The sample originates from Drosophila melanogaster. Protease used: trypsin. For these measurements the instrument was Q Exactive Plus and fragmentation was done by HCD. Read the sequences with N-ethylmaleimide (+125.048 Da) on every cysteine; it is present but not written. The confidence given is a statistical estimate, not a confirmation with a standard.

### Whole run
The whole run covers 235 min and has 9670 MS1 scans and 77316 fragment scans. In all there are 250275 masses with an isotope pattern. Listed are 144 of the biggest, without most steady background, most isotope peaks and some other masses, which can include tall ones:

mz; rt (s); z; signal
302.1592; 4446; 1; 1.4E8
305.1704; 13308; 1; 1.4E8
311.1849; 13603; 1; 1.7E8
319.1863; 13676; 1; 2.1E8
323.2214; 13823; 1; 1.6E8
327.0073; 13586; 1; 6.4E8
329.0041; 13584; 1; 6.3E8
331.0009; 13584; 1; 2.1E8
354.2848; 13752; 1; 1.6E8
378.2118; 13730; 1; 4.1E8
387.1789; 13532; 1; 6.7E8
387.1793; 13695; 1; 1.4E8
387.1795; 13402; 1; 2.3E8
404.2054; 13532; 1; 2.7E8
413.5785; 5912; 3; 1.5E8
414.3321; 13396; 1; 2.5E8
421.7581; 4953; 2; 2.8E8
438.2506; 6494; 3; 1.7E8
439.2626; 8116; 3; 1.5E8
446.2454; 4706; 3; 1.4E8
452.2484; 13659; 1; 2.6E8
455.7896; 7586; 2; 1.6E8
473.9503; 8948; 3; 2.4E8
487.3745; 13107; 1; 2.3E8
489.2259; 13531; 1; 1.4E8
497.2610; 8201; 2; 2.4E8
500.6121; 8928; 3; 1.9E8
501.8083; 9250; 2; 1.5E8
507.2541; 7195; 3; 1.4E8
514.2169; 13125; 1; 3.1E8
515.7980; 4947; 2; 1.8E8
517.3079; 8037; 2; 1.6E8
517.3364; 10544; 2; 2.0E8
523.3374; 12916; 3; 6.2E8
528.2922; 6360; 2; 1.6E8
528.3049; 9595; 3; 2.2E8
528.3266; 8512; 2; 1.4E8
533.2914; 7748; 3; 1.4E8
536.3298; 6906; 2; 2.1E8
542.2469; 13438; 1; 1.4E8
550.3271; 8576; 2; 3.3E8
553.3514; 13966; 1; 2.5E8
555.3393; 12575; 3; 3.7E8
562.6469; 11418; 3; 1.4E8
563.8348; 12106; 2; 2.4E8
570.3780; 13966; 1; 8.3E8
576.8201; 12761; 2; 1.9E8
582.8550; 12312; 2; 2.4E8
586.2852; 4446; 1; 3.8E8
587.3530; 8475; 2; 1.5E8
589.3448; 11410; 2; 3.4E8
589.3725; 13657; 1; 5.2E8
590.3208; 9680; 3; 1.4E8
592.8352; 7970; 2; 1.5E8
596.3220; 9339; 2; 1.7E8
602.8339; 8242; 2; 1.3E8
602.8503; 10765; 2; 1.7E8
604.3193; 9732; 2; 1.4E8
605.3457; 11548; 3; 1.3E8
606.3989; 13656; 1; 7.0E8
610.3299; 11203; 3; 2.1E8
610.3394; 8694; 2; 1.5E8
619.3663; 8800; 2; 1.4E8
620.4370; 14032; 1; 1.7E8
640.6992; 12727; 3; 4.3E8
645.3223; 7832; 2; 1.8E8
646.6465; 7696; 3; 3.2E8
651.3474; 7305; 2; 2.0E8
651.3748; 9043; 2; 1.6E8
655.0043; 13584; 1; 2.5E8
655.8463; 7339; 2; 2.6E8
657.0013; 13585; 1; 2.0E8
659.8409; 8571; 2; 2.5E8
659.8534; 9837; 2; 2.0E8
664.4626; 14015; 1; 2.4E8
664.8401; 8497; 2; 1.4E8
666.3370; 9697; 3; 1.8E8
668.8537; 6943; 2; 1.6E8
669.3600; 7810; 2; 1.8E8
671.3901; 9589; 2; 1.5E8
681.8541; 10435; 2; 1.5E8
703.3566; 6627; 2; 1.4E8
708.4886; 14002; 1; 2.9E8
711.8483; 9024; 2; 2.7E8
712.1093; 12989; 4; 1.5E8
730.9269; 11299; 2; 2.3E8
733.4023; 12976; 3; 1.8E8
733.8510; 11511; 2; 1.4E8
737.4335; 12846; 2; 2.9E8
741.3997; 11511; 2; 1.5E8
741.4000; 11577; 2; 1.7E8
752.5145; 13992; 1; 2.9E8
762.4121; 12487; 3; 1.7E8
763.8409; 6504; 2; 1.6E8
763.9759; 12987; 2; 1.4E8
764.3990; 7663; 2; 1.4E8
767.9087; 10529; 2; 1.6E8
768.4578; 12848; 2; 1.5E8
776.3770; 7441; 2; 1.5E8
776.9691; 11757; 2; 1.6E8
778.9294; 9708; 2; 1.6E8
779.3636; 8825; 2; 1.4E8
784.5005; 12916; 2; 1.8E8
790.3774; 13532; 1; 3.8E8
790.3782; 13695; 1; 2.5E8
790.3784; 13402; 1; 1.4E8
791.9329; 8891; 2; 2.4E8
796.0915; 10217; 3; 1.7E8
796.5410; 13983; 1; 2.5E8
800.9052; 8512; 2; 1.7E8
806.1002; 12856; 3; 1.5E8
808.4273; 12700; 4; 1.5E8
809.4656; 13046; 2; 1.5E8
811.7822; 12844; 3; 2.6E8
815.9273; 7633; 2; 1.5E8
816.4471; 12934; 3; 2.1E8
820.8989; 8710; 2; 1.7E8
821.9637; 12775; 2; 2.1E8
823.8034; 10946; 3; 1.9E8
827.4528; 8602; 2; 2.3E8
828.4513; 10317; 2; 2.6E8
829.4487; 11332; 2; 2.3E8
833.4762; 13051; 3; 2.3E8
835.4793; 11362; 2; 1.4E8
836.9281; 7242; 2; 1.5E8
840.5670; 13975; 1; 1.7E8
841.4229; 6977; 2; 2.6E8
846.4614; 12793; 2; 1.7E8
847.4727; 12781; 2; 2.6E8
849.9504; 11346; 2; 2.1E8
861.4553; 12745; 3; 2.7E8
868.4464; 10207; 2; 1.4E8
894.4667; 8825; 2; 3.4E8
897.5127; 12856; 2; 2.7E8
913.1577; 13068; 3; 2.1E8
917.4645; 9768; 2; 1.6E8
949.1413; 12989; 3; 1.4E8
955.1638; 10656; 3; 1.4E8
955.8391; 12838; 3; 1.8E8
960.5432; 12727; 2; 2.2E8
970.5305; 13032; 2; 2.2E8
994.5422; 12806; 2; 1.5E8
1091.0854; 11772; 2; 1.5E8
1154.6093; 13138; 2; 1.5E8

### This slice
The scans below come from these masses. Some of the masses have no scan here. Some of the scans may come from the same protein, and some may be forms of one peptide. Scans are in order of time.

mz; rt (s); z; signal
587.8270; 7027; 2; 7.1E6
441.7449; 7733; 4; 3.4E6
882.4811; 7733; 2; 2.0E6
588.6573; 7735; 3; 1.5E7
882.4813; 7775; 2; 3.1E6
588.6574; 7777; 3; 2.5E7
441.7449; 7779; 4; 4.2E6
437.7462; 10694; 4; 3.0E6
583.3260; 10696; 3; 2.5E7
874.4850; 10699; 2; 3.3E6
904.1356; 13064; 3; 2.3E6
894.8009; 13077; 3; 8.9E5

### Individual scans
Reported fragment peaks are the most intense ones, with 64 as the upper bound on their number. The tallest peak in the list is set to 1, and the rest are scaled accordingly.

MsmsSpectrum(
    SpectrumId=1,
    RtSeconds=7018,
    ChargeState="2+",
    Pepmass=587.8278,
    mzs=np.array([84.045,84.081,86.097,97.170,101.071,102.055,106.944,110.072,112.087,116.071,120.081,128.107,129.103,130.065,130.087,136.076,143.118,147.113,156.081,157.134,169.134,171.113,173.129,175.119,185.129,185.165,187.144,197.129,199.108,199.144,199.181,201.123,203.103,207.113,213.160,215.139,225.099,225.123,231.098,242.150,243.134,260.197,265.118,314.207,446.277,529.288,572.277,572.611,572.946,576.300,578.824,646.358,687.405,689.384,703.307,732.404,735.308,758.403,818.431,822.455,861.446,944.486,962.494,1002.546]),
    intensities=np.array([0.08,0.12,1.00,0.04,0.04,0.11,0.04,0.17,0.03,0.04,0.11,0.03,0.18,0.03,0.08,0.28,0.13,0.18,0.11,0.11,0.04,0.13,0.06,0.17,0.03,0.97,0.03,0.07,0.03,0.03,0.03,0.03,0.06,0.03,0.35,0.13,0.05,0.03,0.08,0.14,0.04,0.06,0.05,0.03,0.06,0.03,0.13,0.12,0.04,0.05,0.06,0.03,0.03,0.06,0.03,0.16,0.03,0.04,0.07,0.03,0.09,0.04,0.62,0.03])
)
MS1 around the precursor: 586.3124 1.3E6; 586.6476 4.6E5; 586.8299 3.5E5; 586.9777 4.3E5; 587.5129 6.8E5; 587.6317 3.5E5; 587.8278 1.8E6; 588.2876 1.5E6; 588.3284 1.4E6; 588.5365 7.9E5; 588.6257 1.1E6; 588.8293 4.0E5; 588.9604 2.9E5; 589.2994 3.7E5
Marked peaks: {"y1 +K": 147.113, "y2 +L": 260.197, "y3 +W": 446.277, "y6 +TNA": 732.404, "y7 +E": 861.446, "y8 +T": 962.494, "b2 +VI": 213.160, "b3 +T": 314.207, "y1-H2O": 129.103, "y1-NH3": 130.087, "y8-H2O": 944.486, "y9-H2O^2+": 529.288, "a2": 185.165, "prec-H2O^2+": 578.824, "int(IT-CO)": 187.144, "int(IT-H2O)": 197.129, "int(TE-CO)": 203.103, "int(IT)": 215.139, "int(TE)": 231.098, "Imm-E-H2O": 84.045, "Imm-K-NH3": 84.081, "Imm-L/I": 86.097, "Imm-E": 102.055}
Possible identities:
- VITETNAWLK	0.99

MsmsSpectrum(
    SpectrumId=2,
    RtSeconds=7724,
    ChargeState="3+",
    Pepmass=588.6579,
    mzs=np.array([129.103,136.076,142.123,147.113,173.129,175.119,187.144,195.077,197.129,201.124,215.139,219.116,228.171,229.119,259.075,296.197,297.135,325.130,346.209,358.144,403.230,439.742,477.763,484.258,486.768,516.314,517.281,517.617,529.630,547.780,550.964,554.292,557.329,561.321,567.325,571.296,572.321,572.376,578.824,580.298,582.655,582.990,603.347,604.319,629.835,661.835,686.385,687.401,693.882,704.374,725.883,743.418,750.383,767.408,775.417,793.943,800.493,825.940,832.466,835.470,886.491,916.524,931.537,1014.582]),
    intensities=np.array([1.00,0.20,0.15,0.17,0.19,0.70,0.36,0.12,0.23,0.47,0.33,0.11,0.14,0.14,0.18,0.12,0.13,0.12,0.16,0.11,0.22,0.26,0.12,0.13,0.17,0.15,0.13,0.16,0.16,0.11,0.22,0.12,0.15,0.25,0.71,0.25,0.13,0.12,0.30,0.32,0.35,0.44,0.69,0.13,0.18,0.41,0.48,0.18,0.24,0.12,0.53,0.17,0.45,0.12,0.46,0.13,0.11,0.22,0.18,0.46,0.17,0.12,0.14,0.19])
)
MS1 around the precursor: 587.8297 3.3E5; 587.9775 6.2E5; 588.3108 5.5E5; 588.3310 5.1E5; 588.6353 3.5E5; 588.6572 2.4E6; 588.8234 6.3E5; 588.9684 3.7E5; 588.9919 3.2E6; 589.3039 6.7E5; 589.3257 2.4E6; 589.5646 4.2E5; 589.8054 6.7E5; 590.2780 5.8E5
Marked peaks: {"y1 +R": 175.119, "y3 +LD": 403.230, "y4 +L": 516.314, "y5 +S": 603.347, "y6 +M[+15.9949]": 750.383, "y7^2+ +K": 439.742, "y9^2+ +TD": 547.780, "y10^2+ +I": 604.319, "y11^2+ +D": 661.835, "y12^2+ +K": 725.883, "y12^3+": 484.258, "y13^2+ +V": 775.417, "y13^3+": 517.281, "y14^2+ +T": 825.940, "y14^3+": 550.964, "b2 +LT": 215.139, "b5 +VKD": 557.329, "b8 +ITD": 886.491, "b9 +K": 1014.582, "y6-CH4SO": 686.385, "y10-CH4SO^2+": 572.321, "y11-CH4SO^2+": 629.835, "y12-CH4SO^2+": 693.882, "y13-CH4SO^2+": 743.418, "y14-CH4SO^2+": 793.943, "b2-H2O": 197.129, "b3-H2O": 296.197, "a2": 187.144, "prec-CH4SO^3+": 567.325, "prec-H2O^3+": 582.655, "int(TV-CO)": 173.129, "int(TV)": 201.124, "int(VK)": 228.171, "int(DI)": 229.119, "y13^3+ iso1": 517.617, "prec-H2O^3+ iso1": 582.990}
Possible identities:
- LTVKDITDKM[+15.9949]SLLDR	0.99

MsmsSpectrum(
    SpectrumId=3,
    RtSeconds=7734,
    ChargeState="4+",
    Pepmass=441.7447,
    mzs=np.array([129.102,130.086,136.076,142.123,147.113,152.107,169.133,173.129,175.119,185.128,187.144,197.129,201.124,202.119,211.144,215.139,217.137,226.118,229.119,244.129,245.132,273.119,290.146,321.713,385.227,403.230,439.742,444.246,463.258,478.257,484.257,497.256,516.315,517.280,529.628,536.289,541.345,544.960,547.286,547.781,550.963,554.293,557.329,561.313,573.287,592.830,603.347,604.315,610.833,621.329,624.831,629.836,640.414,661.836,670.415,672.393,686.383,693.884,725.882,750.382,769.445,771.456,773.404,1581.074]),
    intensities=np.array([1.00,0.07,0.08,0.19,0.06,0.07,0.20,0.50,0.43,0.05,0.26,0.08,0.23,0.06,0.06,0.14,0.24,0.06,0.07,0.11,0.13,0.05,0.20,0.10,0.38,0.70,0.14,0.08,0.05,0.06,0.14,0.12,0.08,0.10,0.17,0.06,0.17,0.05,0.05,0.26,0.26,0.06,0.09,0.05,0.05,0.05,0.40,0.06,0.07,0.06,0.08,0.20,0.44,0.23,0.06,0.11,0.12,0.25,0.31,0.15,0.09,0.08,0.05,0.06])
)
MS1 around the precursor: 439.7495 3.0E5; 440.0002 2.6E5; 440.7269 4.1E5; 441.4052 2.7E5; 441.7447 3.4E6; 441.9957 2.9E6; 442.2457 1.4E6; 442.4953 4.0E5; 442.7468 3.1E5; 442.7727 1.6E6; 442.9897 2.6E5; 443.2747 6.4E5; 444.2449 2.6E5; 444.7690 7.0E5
Same neutral mass as scan 2, at another charge and at about the same time. Recurring here: that scan's y6, y7^2+, y9^2+, y11^2+, y12^2+, y12^3+, y13^3+ and y14^3+.
Marked peaks: {"y1 +R": 175.119, "y2 +D": 290.146, "y3 +L": 403.230, "y3^2+": 202.119, "y4 +L": 516.315, "y5 +S": 603.347, "y6 +M[+15.9949]": 750.382, "y7^2+ +K": 439.742, "y8^2+ +D": 497.256, "y9^2+ +T": 547.781, "y11^2+ +DI": 661.836, "y12^2+ +K": 725.882, "y12^3+": 484.257, "y13^3+ +V": 517.280, "y14^3+ +T": 550.963, "b2 +LT": 215.139, "b5 +VKD": 557.329, "b6 +I": 670.415, "b7 +T": 771.456, "b11^2+": 624.831, "y2-NH3": 273.119, "y6-CH4SO": 686.383, "y11-CH4SO^2+": 629.836, "y12-CH4SO^2+": 693.884, "b2-H2O": 197.129, "a2": 187.144, "int(TV-CO)": 173.129, "int(TV)": 201.124, "int(DI)": 229.119, "int(KD)": 244.129, "int(TVKD)": 444.246}
Possible identities:
- LTVKDITDKM[+15.9949]SLLDR	0.99

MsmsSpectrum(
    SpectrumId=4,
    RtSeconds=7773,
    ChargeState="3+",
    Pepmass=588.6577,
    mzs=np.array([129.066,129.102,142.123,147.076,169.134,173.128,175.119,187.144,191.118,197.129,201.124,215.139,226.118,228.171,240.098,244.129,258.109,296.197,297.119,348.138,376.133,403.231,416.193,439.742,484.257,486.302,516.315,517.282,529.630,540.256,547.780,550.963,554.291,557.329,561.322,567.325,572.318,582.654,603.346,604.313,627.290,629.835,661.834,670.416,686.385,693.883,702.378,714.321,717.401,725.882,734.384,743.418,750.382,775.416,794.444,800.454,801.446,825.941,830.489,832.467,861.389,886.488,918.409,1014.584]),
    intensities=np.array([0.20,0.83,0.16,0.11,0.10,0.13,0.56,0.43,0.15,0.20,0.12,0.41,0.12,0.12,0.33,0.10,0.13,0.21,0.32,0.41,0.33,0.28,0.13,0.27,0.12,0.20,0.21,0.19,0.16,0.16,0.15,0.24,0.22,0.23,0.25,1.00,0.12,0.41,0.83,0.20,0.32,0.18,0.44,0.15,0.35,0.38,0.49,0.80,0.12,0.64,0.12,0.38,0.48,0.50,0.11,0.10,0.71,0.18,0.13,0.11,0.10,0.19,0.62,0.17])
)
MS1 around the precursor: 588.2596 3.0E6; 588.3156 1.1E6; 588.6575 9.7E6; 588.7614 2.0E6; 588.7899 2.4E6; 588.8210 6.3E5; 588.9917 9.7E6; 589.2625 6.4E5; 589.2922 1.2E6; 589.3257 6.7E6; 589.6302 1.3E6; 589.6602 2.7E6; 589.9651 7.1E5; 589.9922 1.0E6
Same precursor as scan 2. Shared peaks include that scan's y9^2+, y11^2+, y12^2+, y12^3+, y13^2+, y13^3+, y14^2+ and y14^3+.
Marked peaks: {"y1 +R": 175.119, "y3 +LD": 403.231, "y4 +L": 516.315, "y5 +S": 603.346, "y6 +M[+15.9949]": 750.382, "y7^2+ +K": 439.742, "y9^2+ +TD": 547.780, "y11^2+ +DI": 661.834, "y12^2+ +K": 725.882, "y12^3+": 484.257, "y13^2+ +V": 775.416, "y13^3+": 517.282, "y14^2+ +T": 825.941, "y14^3+": 550.963, "b2 +LT": 215.139, "b5 +VKD": 557.329, "b6 +I": 670.416, "b8 +TD": 886.488, "b9 +K": 1014.584, "y6-CH4SO": 686.385, "y11-CH4SO^2+": 629.835, "y12-CH4SO^2+": 693.883, "y13-CH4SO^2+": 743.418, "b2-H2O": 197.129, "b3-H2O": 296.197, "a2": 187.144, "prec-CH4SO^3+": 567.325, "prec-H2O^3+": 582.654}
Possible identities:
- LTVKDITDKM[+15.9949]SLLDR	0.99

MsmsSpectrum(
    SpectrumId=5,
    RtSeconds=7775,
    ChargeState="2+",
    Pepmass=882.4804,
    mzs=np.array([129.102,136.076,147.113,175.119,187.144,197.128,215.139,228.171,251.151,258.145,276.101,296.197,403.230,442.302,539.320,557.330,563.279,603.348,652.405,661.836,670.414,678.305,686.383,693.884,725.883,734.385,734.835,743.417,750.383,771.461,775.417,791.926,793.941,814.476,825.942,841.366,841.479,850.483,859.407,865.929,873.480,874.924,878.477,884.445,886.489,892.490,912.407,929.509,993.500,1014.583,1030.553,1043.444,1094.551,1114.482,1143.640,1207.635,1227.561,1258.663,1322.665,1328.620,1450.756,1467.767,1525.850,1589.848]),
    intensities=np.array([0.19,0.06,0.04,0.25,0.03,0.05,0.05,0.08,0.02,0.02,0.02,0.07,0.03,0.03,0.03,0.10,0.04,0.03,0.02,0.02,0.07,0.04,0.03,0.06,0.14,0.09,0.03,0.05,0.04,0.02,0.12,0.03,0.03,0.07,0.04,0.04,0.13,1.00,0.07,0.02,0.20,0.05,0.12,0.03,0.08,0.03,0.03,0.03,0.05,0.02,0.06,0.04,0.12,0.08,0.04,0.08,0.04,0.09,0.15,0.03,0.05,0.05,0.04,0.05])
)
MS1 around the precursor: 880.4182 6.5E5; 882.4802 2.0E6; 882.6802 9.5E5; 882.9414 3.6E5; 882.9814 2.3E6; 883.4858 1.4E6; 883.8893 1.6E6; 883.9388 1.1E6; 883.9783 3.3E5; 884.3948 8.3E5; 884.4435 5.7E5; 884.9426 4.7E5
Same neutral mass as scan 3, at another charge. Recurring here: scan 3's b6, b7, y1, y3, y5, y6, y11^2+ and y12^2+.
Marked peaks: {"y1 +R": 175.119, "y3 +LD": 403.230, "y5 +SL": 603.348, "y6 +M[+15.9949]": 750.383, "y7 +K": 878.477, "y8 +D": 993.500, "y9 +T": 1094.551, "y10 +I": 1207.635, "y11 +D": 1322.665, "y11^2+": 661.836, "y12 +K": 1450.756, "y12^2+": 725.883, "y13^2+ +V": 775.417, "y14^2+ +T": 825.942, "b2 +LT": 215.139, "b4 +VK": 442.302, "b5 +D": 557.330, "b6 +I": 670.414, "b7 +T": 771.461, "b8 +D": 886.489, "b9 +K": 1014.583, "b14": 1589.848, "y6-CH4SO": 686.383, "y7-CH4SO": 814.476, "y8-CH4SO": 929.509, "y9-CH4SO": 1030.553, "y10-CH4SO": 1143.640, "y11-CH4SO": 1258.663, "y12-CH4SO^2+": 693.884, "y13-CH4SO^2+": 743.417, "y14-CH4SO^2+": 793.941, "b2-H2O": 197.128, "b3-H2O": 296.197, "b5-H2O": 539.320, "b6-H2O": 652.405, "b14-CH4SO": 1525.850, "a2": 187.144, "prec-CH4SO^2+": 850.483, "prec-H2O^2+": 873.480, "int(VK)": 228.171}
Possible identities:
- LTVKDITDKM[+15.9949]SLLDR	0.99

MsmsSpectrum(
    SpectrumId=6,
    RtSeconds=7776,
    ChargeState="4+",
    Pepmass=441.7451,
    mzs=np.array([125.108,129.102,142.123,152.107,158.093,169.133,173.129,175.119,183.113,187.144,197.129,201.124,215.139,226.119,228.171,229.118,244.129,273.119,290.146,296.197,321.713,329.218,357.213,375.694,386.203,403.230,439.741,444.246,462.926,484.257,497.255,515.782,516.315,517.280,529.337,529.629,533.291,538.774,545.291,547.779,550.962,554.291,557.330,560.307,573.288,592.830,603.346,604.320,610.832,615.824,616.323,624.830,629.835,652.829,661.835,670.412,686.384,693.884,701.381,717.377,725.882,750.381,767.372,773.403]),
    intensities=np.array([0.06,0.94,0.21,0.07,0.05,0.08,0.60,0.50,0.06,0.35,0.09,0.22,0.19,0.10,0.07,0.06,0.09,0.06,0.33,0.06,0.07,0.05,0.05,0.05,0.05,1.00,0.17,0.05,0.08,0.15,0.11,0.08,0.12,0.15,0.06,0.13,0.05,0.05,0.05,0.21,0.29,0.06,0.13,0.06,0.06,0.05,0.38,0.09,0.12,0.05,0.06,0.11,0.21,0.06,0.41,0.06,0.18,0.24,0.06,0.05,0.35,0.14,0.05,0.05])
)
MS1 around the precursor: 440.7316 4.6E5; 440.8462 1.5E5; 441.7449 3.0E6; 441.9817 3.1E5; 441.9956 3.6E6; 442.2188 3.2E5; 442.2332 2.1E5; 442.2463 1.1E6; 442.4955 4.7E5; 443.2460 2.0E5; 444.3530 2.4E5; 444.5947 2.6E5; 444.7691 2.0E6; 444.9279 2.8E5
The same neutral mass as scan 4, at another charge and at about the same time. Recurring here: that scan's y6, y7^2+, y9^2+, y11^2+, y12^2+, y12^3+, y13^3+ and y14^3+.
Marked peaks: {"y1 +R": 175.119, "y2 +D": 290.146, "y3 +L": 403.230, "y4 +L": 516.315, "y5 +S": 603.346, "y6 +M[+15.9949]": 750.381, "y6^2+": 375.694, "y7^2+ +K": 439.741, "y8^2+ +D": 497.255, "y9^2+ +T": 547.779, "y10^2+ +I": 604.320, "y11^2+ +D": 661.835, "y12^2+ +K": 725.882, "y12^3+": 484.257, "y13^3+ +V": 517.280, "y14^3+ +T": 550.962, "b2 +LT": 215.139, "b5 +VKD": 557.330, "b6 +I": 670.412, "b11^2+": 624.830, "y1-NH3": 158.093, "y2-NH3": 273.119, "y3-NH3": 386.203, "y6-CH4SO": 686.384, "y9-CH4SO^2+": 515.782, "y9-H2O^2+": 538.774, "y11-CH4SO^2+": 629.835, "y11-H2O^2+": 652.829, "y12-CH4SO^2+": 693.884, "b2-H2O": 197.129, "b3-H2O": 296.197, "b11-H2O^2+": 615.824, "a2": 187.144, "a5": 529.337, "int(TV-CO)": 173.129, "int(TV-H2O)": 183.113, "int(TV)": 201.124, "int(VK)": 228.171, "int(DI)": 229.118, "int(KD)": 244.129, "int(TVK)": 329.218, "int(KDI)": 357.213, "int(TVKD)": 444.246, "b11-H2O^2+ iso1": 616.323}
Possible identities:
- LTVKDITDKM[+15.9949]SLLDR	0.99

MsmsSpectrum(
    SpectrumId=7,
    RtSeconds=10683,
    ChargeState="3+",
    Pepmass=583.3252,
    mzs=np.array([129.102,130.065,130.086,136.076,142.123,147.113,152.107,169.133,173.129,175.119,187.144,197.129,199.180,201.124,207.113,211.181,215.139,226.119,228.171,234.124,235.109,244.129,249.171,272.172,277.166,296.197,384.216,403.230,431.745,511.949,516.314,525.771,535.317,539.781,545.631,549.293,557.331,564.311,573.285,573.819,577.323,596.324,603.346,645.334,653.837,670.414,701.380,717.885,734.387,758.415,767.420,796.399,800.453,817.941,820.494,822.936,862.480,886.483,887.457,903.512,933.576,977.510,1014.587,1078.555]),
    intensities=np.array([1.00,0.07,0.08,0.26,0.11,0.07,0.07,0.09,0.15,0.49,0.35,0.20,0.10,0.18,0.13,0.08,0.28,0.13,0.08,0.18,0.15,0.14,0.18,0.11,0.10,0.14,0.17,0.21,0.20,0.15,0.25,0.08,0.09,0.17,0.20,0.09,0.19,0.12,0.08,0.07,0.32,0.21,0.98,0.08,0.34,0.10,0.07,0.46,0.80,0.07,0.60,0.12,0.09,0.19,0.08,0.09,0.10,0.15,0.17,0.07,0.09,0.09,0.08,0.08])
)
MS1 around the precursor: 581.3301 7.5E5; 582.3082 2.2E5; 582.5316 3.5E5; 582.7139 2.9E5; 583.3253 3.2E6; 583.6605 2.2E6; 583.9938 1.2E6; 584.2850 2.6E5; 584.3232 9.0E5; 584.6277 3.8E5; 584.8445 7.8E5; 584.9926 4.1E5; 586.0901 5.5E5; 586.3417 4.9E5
Relative to scan 5, this peptide measures about 15.99 Da lighter. Shared peaks include scan 5's b2, b5, b6, b8, b9, y1, y3 and y5. Moved by the same mass, divided by the ion's charge: scan 5's y6 to 734.387, y7 to 862.480, y8 to 977.510, y9 to 1078.555, y11^2+ to 653.837.
Marked peaks: {"y1 +R": 175.119, "y3 +LD": 403.230, "y4 +L": 516.314, "y5 +S": 603.346, "y6 +M": 734.387, "y7 +K": 862.480, "y7^2+": 431.745, "y8 +D": 977.510, "y9 +T": 1078.555, "y9^2+": 539.781, "y10^2+ +I": 596.324, "y11^2+ +D": 653.837, "y12^2+ +K": 717.885, "y13^2+ +V": 767.420, "y13^3+": 511.949, "y14^2+ +T": 817.941, "y14^3+": 545.631, "b2 +LT": 215.139, "b5 +VKD": 557.331, "b6 +I": 670.414, "b8 +TD": 886.483, "b9 +K": 1014.587, "y13-H2O^2+": 758.415, "b2-H2O": 197.129, "b3-H2O": 296.197, "b10-H2O^2+": 564.311, "a2": 187.144, "prec-H2O^3+": 577.323, "int(TV-CO)": 173.129, "int(TV)": 201.124, "int(VK)": 228.171, "int(KD)": 244.129}
Possible identities:
- LTVKDITDKMSLLDR	0.99

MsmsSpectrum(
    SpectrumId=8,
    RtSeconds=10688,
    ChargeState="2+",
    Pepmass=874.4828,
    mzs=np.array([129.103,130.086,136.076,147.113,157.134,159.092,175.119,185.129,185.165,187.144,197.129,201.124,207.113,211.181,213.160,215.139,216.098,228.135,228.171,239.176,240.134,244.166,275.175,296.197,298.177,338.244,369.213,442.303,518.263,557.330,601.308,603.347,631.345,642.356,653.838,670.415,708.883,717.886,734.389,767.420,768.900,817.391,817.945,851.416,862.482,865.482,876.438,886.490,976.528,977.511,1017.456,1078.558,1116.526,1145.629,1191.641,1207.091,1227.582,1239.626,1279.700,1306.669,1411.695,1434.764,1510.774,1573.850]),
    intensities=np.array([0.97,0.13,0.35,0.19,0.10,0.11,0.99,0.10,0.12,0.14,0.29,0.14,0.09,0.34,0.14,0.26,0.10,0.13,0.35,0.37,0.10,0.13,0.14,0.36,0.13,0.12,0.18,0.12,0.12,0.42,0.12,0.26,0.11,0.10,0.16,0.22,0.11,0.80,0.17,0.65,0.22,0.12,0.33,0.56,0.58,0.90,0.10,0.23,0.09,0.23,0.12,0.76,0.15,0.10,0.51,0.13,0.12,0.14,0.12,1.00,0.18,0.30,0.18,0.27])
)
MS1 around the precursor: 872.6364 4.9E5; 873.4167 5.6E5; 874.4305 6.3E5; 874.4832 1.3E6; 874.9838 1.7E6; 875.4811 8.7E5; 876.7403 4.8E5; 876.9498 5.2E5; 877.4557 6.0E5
The same neutral mass as scan 7, at another charge and at about the same time. Recurring here: that scan's y6, y7, y8, y9, y11^2+, y12^2+, y13^2+ and y14^2+.
Marked peaks: {"y1 +R": 175.119, "y5": 603.347, "y6 +M": 734.389, "y7 +K": 862.482, "y8 +D": 977.511, "y9 +T": 1078.558, "y10 +I": 1191.641, "y11 +D": 1306.669, "y11^2+": 653.838, "y12 +K": 1434.764, "y12^2+": 717.886, "y13^2+ +V": 767.420, "y14^2+ +T": 817.945, "b2 +LT": 215.139, "b4 +VK": 442.303, "b5 +D": 557.330, "b6 +I": 670.415, "b8 +TD": 886.490, "b10 +KM": 1145.629, "b14": 1573.850, "y12-H2O^2+": 708.883, "b2-H2O": 197.129, "b3-H2O": 296.197, "a2": 187.144, "prec-H2O^2+": 865.482, "int(TV)": 201.124, "int(VK)": 228.171}
Possible identities:
- LTVKDITDKMSLLDR	0.99

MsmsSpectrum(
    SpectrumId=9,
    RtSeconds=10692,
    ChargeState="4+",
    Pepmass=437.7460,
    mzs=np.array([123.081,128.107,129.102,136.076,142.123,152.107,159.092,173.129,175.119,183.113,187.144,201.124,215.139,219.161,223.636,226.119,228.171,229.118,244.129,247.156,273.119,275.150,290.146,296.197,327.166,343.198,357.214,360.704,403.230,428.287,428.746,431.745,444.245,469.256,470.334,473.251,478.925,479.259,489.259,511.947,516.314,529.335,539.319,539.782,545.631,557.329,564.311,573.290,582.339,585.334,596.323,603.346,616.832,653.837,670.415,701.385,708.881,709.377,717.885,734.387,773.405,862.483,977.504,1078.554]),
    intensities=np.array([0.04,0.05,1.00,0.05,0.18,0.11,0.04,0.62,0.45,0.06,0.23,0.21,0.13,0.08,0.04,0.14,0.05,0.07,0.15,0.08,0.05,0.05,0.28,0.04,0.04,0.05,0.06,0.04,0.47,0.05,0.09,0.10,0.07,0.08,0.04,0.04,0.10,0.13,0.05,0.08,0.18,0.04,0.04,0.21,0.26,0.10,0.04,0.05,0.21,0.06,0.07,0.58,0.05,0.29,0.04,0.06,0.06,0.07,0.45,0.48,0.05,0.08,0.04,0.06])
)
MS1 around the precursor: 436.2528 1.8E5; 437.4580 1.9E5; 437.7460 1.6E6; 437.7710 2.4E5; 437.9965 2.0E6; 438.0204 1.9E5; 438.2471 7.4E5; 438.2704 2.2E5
Same neutral mass as scan 7, in a different charge state and at about the same time. Shared peaks include scan 7's y8, y9, y9^2+, y10^2+, y11^2+, y12^2+, y13^3+ and y14^3+.
Marked peaks: {"y1 +R": 175.119, "y2 +D": 290.146, "y3 +L": 403.230, "y4 +L": 516.314, "y5 +S": 603.346, "y6 +M": 734.387, "y7 +K": 862.483, "y7^2+": 431.745, "y8 +D": 977.504, "y8^2+": 489.259, "y9 +T": 1078.554, "y9^2+": 539.782, "y10^2+ +I": 596.323, "y11^2+ +D": 653.837, "y12^2+ +K": 717.885, "y12^3+": 478.925, "y13^3+ +V": 511.947, "y14^3+ +T": 545.631, "b2 +LT": 215.139, "b5 +VKD": 557.329, "b6 +I": 670.415, "b11^2+": 616.832, "y2-NH3": 273.119, "y5-H2O": 585.334, "y12-H2O^2+": 708.881, "y12-NH3^2+": 709.377, "b3-H2O": 296.197, "b5-H2O": 539.319, "b10-H2O^2+": 564.311, "a2": 187.144, "a5": 529.335, "int(TV-CO)": 173.129, "int(TV-H2O)": 183.113, "int(TV)": 201.124, "int(VK)": 228.171, "int(DI)": 229.118, "int(KD)": 244.129, "int(VKD)": 343.198, "int(KDI)": 357.214, "int(TVKD)": 444.245, "y12^3+ iso1": 479.259}
Possible identities:
- LTVKDITDKMSLLDR	0.99

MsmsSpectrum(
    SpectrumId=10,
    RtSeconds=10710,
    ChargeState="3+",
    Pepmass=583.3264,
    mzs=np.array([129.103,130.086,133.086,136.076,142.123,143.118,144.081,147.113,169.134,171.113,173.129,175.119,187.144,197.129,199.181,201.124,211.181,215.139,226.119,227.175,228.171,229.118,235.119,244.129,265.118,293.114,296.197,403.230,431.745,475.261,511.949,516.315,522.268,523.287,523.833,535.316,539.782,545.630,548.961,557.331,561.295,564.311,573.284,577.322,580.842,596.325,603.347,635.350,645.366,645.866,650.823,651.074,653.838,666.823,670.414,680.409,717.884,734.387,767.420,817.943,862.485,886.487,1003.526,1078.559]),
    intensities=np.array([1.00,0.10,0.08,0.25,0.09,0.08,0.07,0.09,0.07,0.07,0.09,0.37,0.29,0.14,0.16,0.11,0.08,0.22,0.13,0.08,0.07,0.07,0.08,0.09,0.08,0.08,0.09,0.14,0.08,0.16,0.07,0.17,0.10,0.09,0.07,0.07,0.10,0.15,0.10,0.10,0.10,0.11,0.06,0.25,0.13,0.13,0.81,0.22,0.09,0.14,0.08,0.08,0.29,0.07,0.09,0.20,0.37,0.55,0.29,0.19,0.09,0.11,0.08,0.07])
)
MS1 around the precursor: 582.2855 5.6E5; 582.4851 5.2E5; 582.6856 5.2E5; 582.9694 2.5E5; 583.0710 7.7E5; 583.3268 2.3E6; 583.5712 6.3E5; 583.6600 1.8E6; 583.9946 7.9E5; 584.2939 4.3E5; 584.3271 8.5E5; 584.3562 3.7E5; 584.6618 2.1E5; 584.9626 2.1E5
Same neutral mass as scan 9, at another charge and at about the same time. Recurring here: scan 9's y7^2+, y9, y9^2+, y10^2+, y11^2+, y12^2+, y13^3+ and y14^3+.
Marked peaks: {"y1 +R": 175.119, "y3 +LD": 403.230, "y4 +L": 516.315, "y5 +S": 603.347, "y6 +M": 734.387, "y7 +K": 862.485, "y7^2+": 431.745, "y9 +TD": 1078.559, "y9^2+": 539.782, "y10^2+ +I": 596.325, "y11^2+ +D": 653.838, "y12^2+ +K": 717.884, "y13^2+ +V": 767.420, "y13^3+": 511.949, "y14^2+ +T": 817.943, "y14^3+": 545.630, "b2 +LT": 215.139, "b5 +VKD": 557.331, "b6 +I": 670.414, "b8 +TD": 886.487, "b2-H2O": 197.129, "b3-H2O": 296.197, "b10-H2O^2+": 564.311, "a2": 187.144, "prec-H2O^3+": 577.322, "int(TV-CO)": 173.129, "int(LL-CO)": 199.181, "int(TV)": 201.124, "int(LL)": 227.175, "int(VK)": 228.171, "int(DI)": 229.118, "int(KD)": 244.129}
Possible identities:
- LTVKDITDKMSLLDR	0.99

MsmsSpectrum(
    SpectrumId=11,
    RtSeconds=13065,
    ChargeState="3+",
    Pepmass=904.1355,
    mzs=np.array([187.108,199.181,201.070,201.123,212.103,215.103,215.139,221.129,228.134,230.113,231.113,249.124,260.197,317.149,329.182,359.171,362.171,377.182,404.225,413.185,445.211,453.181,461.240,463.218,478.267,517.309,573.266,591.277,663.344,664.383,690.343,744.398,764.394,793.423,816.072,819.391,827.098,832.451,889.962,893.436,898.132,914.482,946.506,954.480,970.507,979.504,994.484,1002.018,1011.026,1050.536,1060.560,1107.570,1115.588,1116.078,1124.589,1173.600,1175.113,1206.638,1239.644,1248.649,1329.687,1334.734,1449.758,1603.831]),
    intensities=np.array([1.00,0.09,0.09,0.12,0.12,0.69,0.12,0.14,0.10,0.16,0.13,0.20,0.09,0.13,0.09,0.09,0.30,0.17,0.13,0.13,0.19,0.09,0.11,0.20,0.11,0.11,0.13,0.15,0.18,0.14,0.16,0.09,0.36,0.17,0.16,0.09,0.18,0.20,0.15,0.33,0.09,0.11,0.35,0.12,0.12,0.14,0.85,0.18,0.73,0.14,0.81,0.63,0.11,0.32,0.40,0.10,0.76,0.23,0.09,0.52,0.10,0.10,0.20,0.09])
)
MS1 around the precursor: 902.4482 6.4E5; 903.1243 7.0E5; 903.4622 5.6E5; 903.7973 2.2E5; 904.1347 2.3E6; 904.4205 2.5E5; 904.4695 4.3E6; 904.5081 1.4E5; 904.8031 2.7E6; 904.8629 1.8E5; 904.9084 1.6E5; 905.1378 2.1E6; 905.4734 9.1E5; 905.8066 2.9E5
Marked peaks: {"y2 +LK": 260.197, "y3 +W[+31.9898]": 478.267, "y5 +NA": 663.344, "y6 +T": 764.394, "y7 +E": 893.436, "y8 +T": 994.484, "y9 +I": 1107.570, "y10 +V": 1206.638, "y11 +K": 1334.734, "y12 +D": 1449.758, "y14^2+ +TL": 832.451, "y15^2+ +D": 889.962, "y16^2+ +I": 946.506, "y17^2+ +E": 1011.026, "y18^2+ +V": 1060.560, "y19^2+ +Q": 1124.589, "y20^2+ +T": 1175.113, "y21^2+ +F": 1248.649, "b2 +DV": 215.103, "b3 +F": 362.171, "b4 +T": 463.218, "b5 +Q": 591.277, "b6 +V": 690.343, "b7 +E": 819.391, "b14": 1603.831, "y3-NH3": 461.240, "y17-H2O^2+": 1002.018, "y19-H2O^2+": 1115.588, "y19-NH3^2+": 1116.078, "y21-H2O^2+": 1239.644, "b4-H2O": 445.211, "b5-H2O": 573.266, "a2": 187.108, "prec-H2O^3+": 898.132, "int(TQ-H2O)": 212.103, "int(TL)": 215.139, "int(FT-CO)": 221.129, "int(QV)": 228.134, "int(TQ)": 230.113, "int(FT-H2O)": 231.113, "int(FT)": 249.124, "int(TQV)": 329.182, "int(FTQ-H2O)": 359.171, "int(FTQ)": 377.182}
Possible identities:
- DVFTQVEIDTLDKVITETNAW[+31.9898]LK	0.90

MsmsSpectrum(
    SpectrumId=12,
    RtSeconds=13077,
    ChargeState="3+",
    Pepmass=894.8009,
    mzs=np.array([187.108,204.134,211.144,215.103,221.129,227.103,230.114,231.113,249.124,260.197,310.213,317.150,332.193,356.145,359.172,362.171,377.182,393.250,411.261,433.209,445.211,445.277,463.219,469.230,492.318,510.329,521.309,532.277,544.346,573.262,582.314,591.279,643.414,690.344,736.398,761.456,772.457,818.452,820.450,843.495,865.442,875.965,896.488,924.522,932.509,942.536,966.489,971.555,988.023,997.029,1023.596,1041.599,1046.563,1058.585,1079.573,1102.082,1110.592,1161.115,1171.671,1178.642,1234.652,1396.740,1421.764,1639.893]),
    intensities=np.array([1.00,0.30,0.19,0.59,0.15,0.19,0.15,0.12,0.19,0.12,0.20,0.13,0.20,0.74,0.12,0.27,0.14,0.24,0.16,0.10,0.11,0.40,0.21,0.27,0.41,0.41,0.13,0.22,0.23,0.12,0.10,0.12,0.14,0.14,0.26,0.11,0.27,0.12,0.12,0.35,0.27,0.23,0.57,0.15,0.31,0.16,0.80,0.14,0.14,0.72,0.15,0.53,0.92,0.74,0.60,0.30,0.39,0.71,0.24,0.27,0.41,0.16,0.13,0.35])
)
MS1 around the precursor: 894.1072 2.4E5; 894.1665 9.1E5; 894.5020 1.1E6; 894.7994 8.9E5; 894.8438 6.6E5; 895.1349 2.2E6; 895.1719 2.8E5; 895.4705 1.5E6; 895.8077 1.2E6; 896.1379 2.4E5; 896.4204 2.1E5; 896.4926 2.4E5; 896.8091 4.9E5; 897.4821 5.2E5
Relative to scan 11, the neutral mass is about 28.00 Da lighter. The peaks in common include scan 11's b2, b3, b4, b5, b6 and y2. Shifted by that mass: scan 11's y6 to 736.398, y7 to 865.442, y8 to 966.489, y9 to 1079.573, y10 to 1178.642.
Marked peaks: {"y2 +LK": 260.197, "y4 +AW[+3.9949]": 521.309, "y6 +TN": 736.398, "y7 +E": 865.442, "y8 +T": 966.489, "y9 +I": 1079.573, "y10 +V": 1178.642, "y12 +DK": 1421.764, "y14^2+ +TL": 818.452, "y15^2+ +D": 875.965, "y16^2+ +I": 932.509, "y17^2+ +E": 997.029, "y18^2+ +V": 1046.563, "y19^2+ +Q": 1110.592, "y20^2+ +T": 1161.115, "y21^2+ +F": 1234.652, "b2 +DV": 215.103, "b3 +F": 362.171, "b4 +T": 463.219, "b5 +Q": 591.279, "b6 +V": 690.344, "y17-H2O^2+": 988.023, "y19-NH3^2+": 1102.082, "b4-H2O": 445.211, "b5-H2O": 573.262, "a2": 187.108, "int(FT-CO)": 221.129, "int(TQ)": 230.114, "int(FT-H2O)": 231.113, "int(FT)": 249.124, "int(FTQ-H2O)": 359.172, "int(FTQ)": 377.182}
Possible identities:
- DVFTQVEIDTLDKVITETNAW[+3.9949]LK	0.85

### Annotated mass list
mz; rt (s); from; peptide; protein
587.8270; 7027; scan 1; VITETNAWLK; Grp170
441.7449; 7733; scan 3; LTVKDITDKM[+15.9949]SLLDR; Grp170
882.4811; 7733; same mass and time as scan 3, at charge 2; LTVKDITDKM[+15.9949]SLLDR; Grp170
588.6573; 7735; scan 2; LTVKDITDKM[+15.9949]SLLDR; Grp170
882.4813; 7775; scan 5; LTVKDITDKM[+15.9949]SLLDR; Grp170
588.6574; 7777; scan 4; LTVKDITDKM[+15.9949]SLLDR; Grp170
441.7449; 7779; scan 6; LTVKDITDKM[+15.9949]SLLDR; Grp170
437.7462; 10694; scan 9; LTVKDITDKMSLLDR; Grp170
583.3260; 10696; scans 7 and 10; LTVKDITDKMSLLDR; Grp170
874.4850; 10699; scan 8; LTVKDITDKMSLLDR; Grp170
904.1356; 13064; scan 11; DVFTQVEIDTLDKVITETNAW[+31.9898]LK; Grp170
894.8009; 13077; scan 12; DVFTQVEIDTLDKVITETNAW[+3.9949]LK; Grp170

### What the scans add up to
- Scans 1, 2, 3, 4, 5, 6, 7, 8, 9, 10, 11 and 12: 3 peptides of Hypoxia up-regulated protein 1 (Grp170, O46067). These scans cover residues 789-811 and 828-842 of its 923 residues.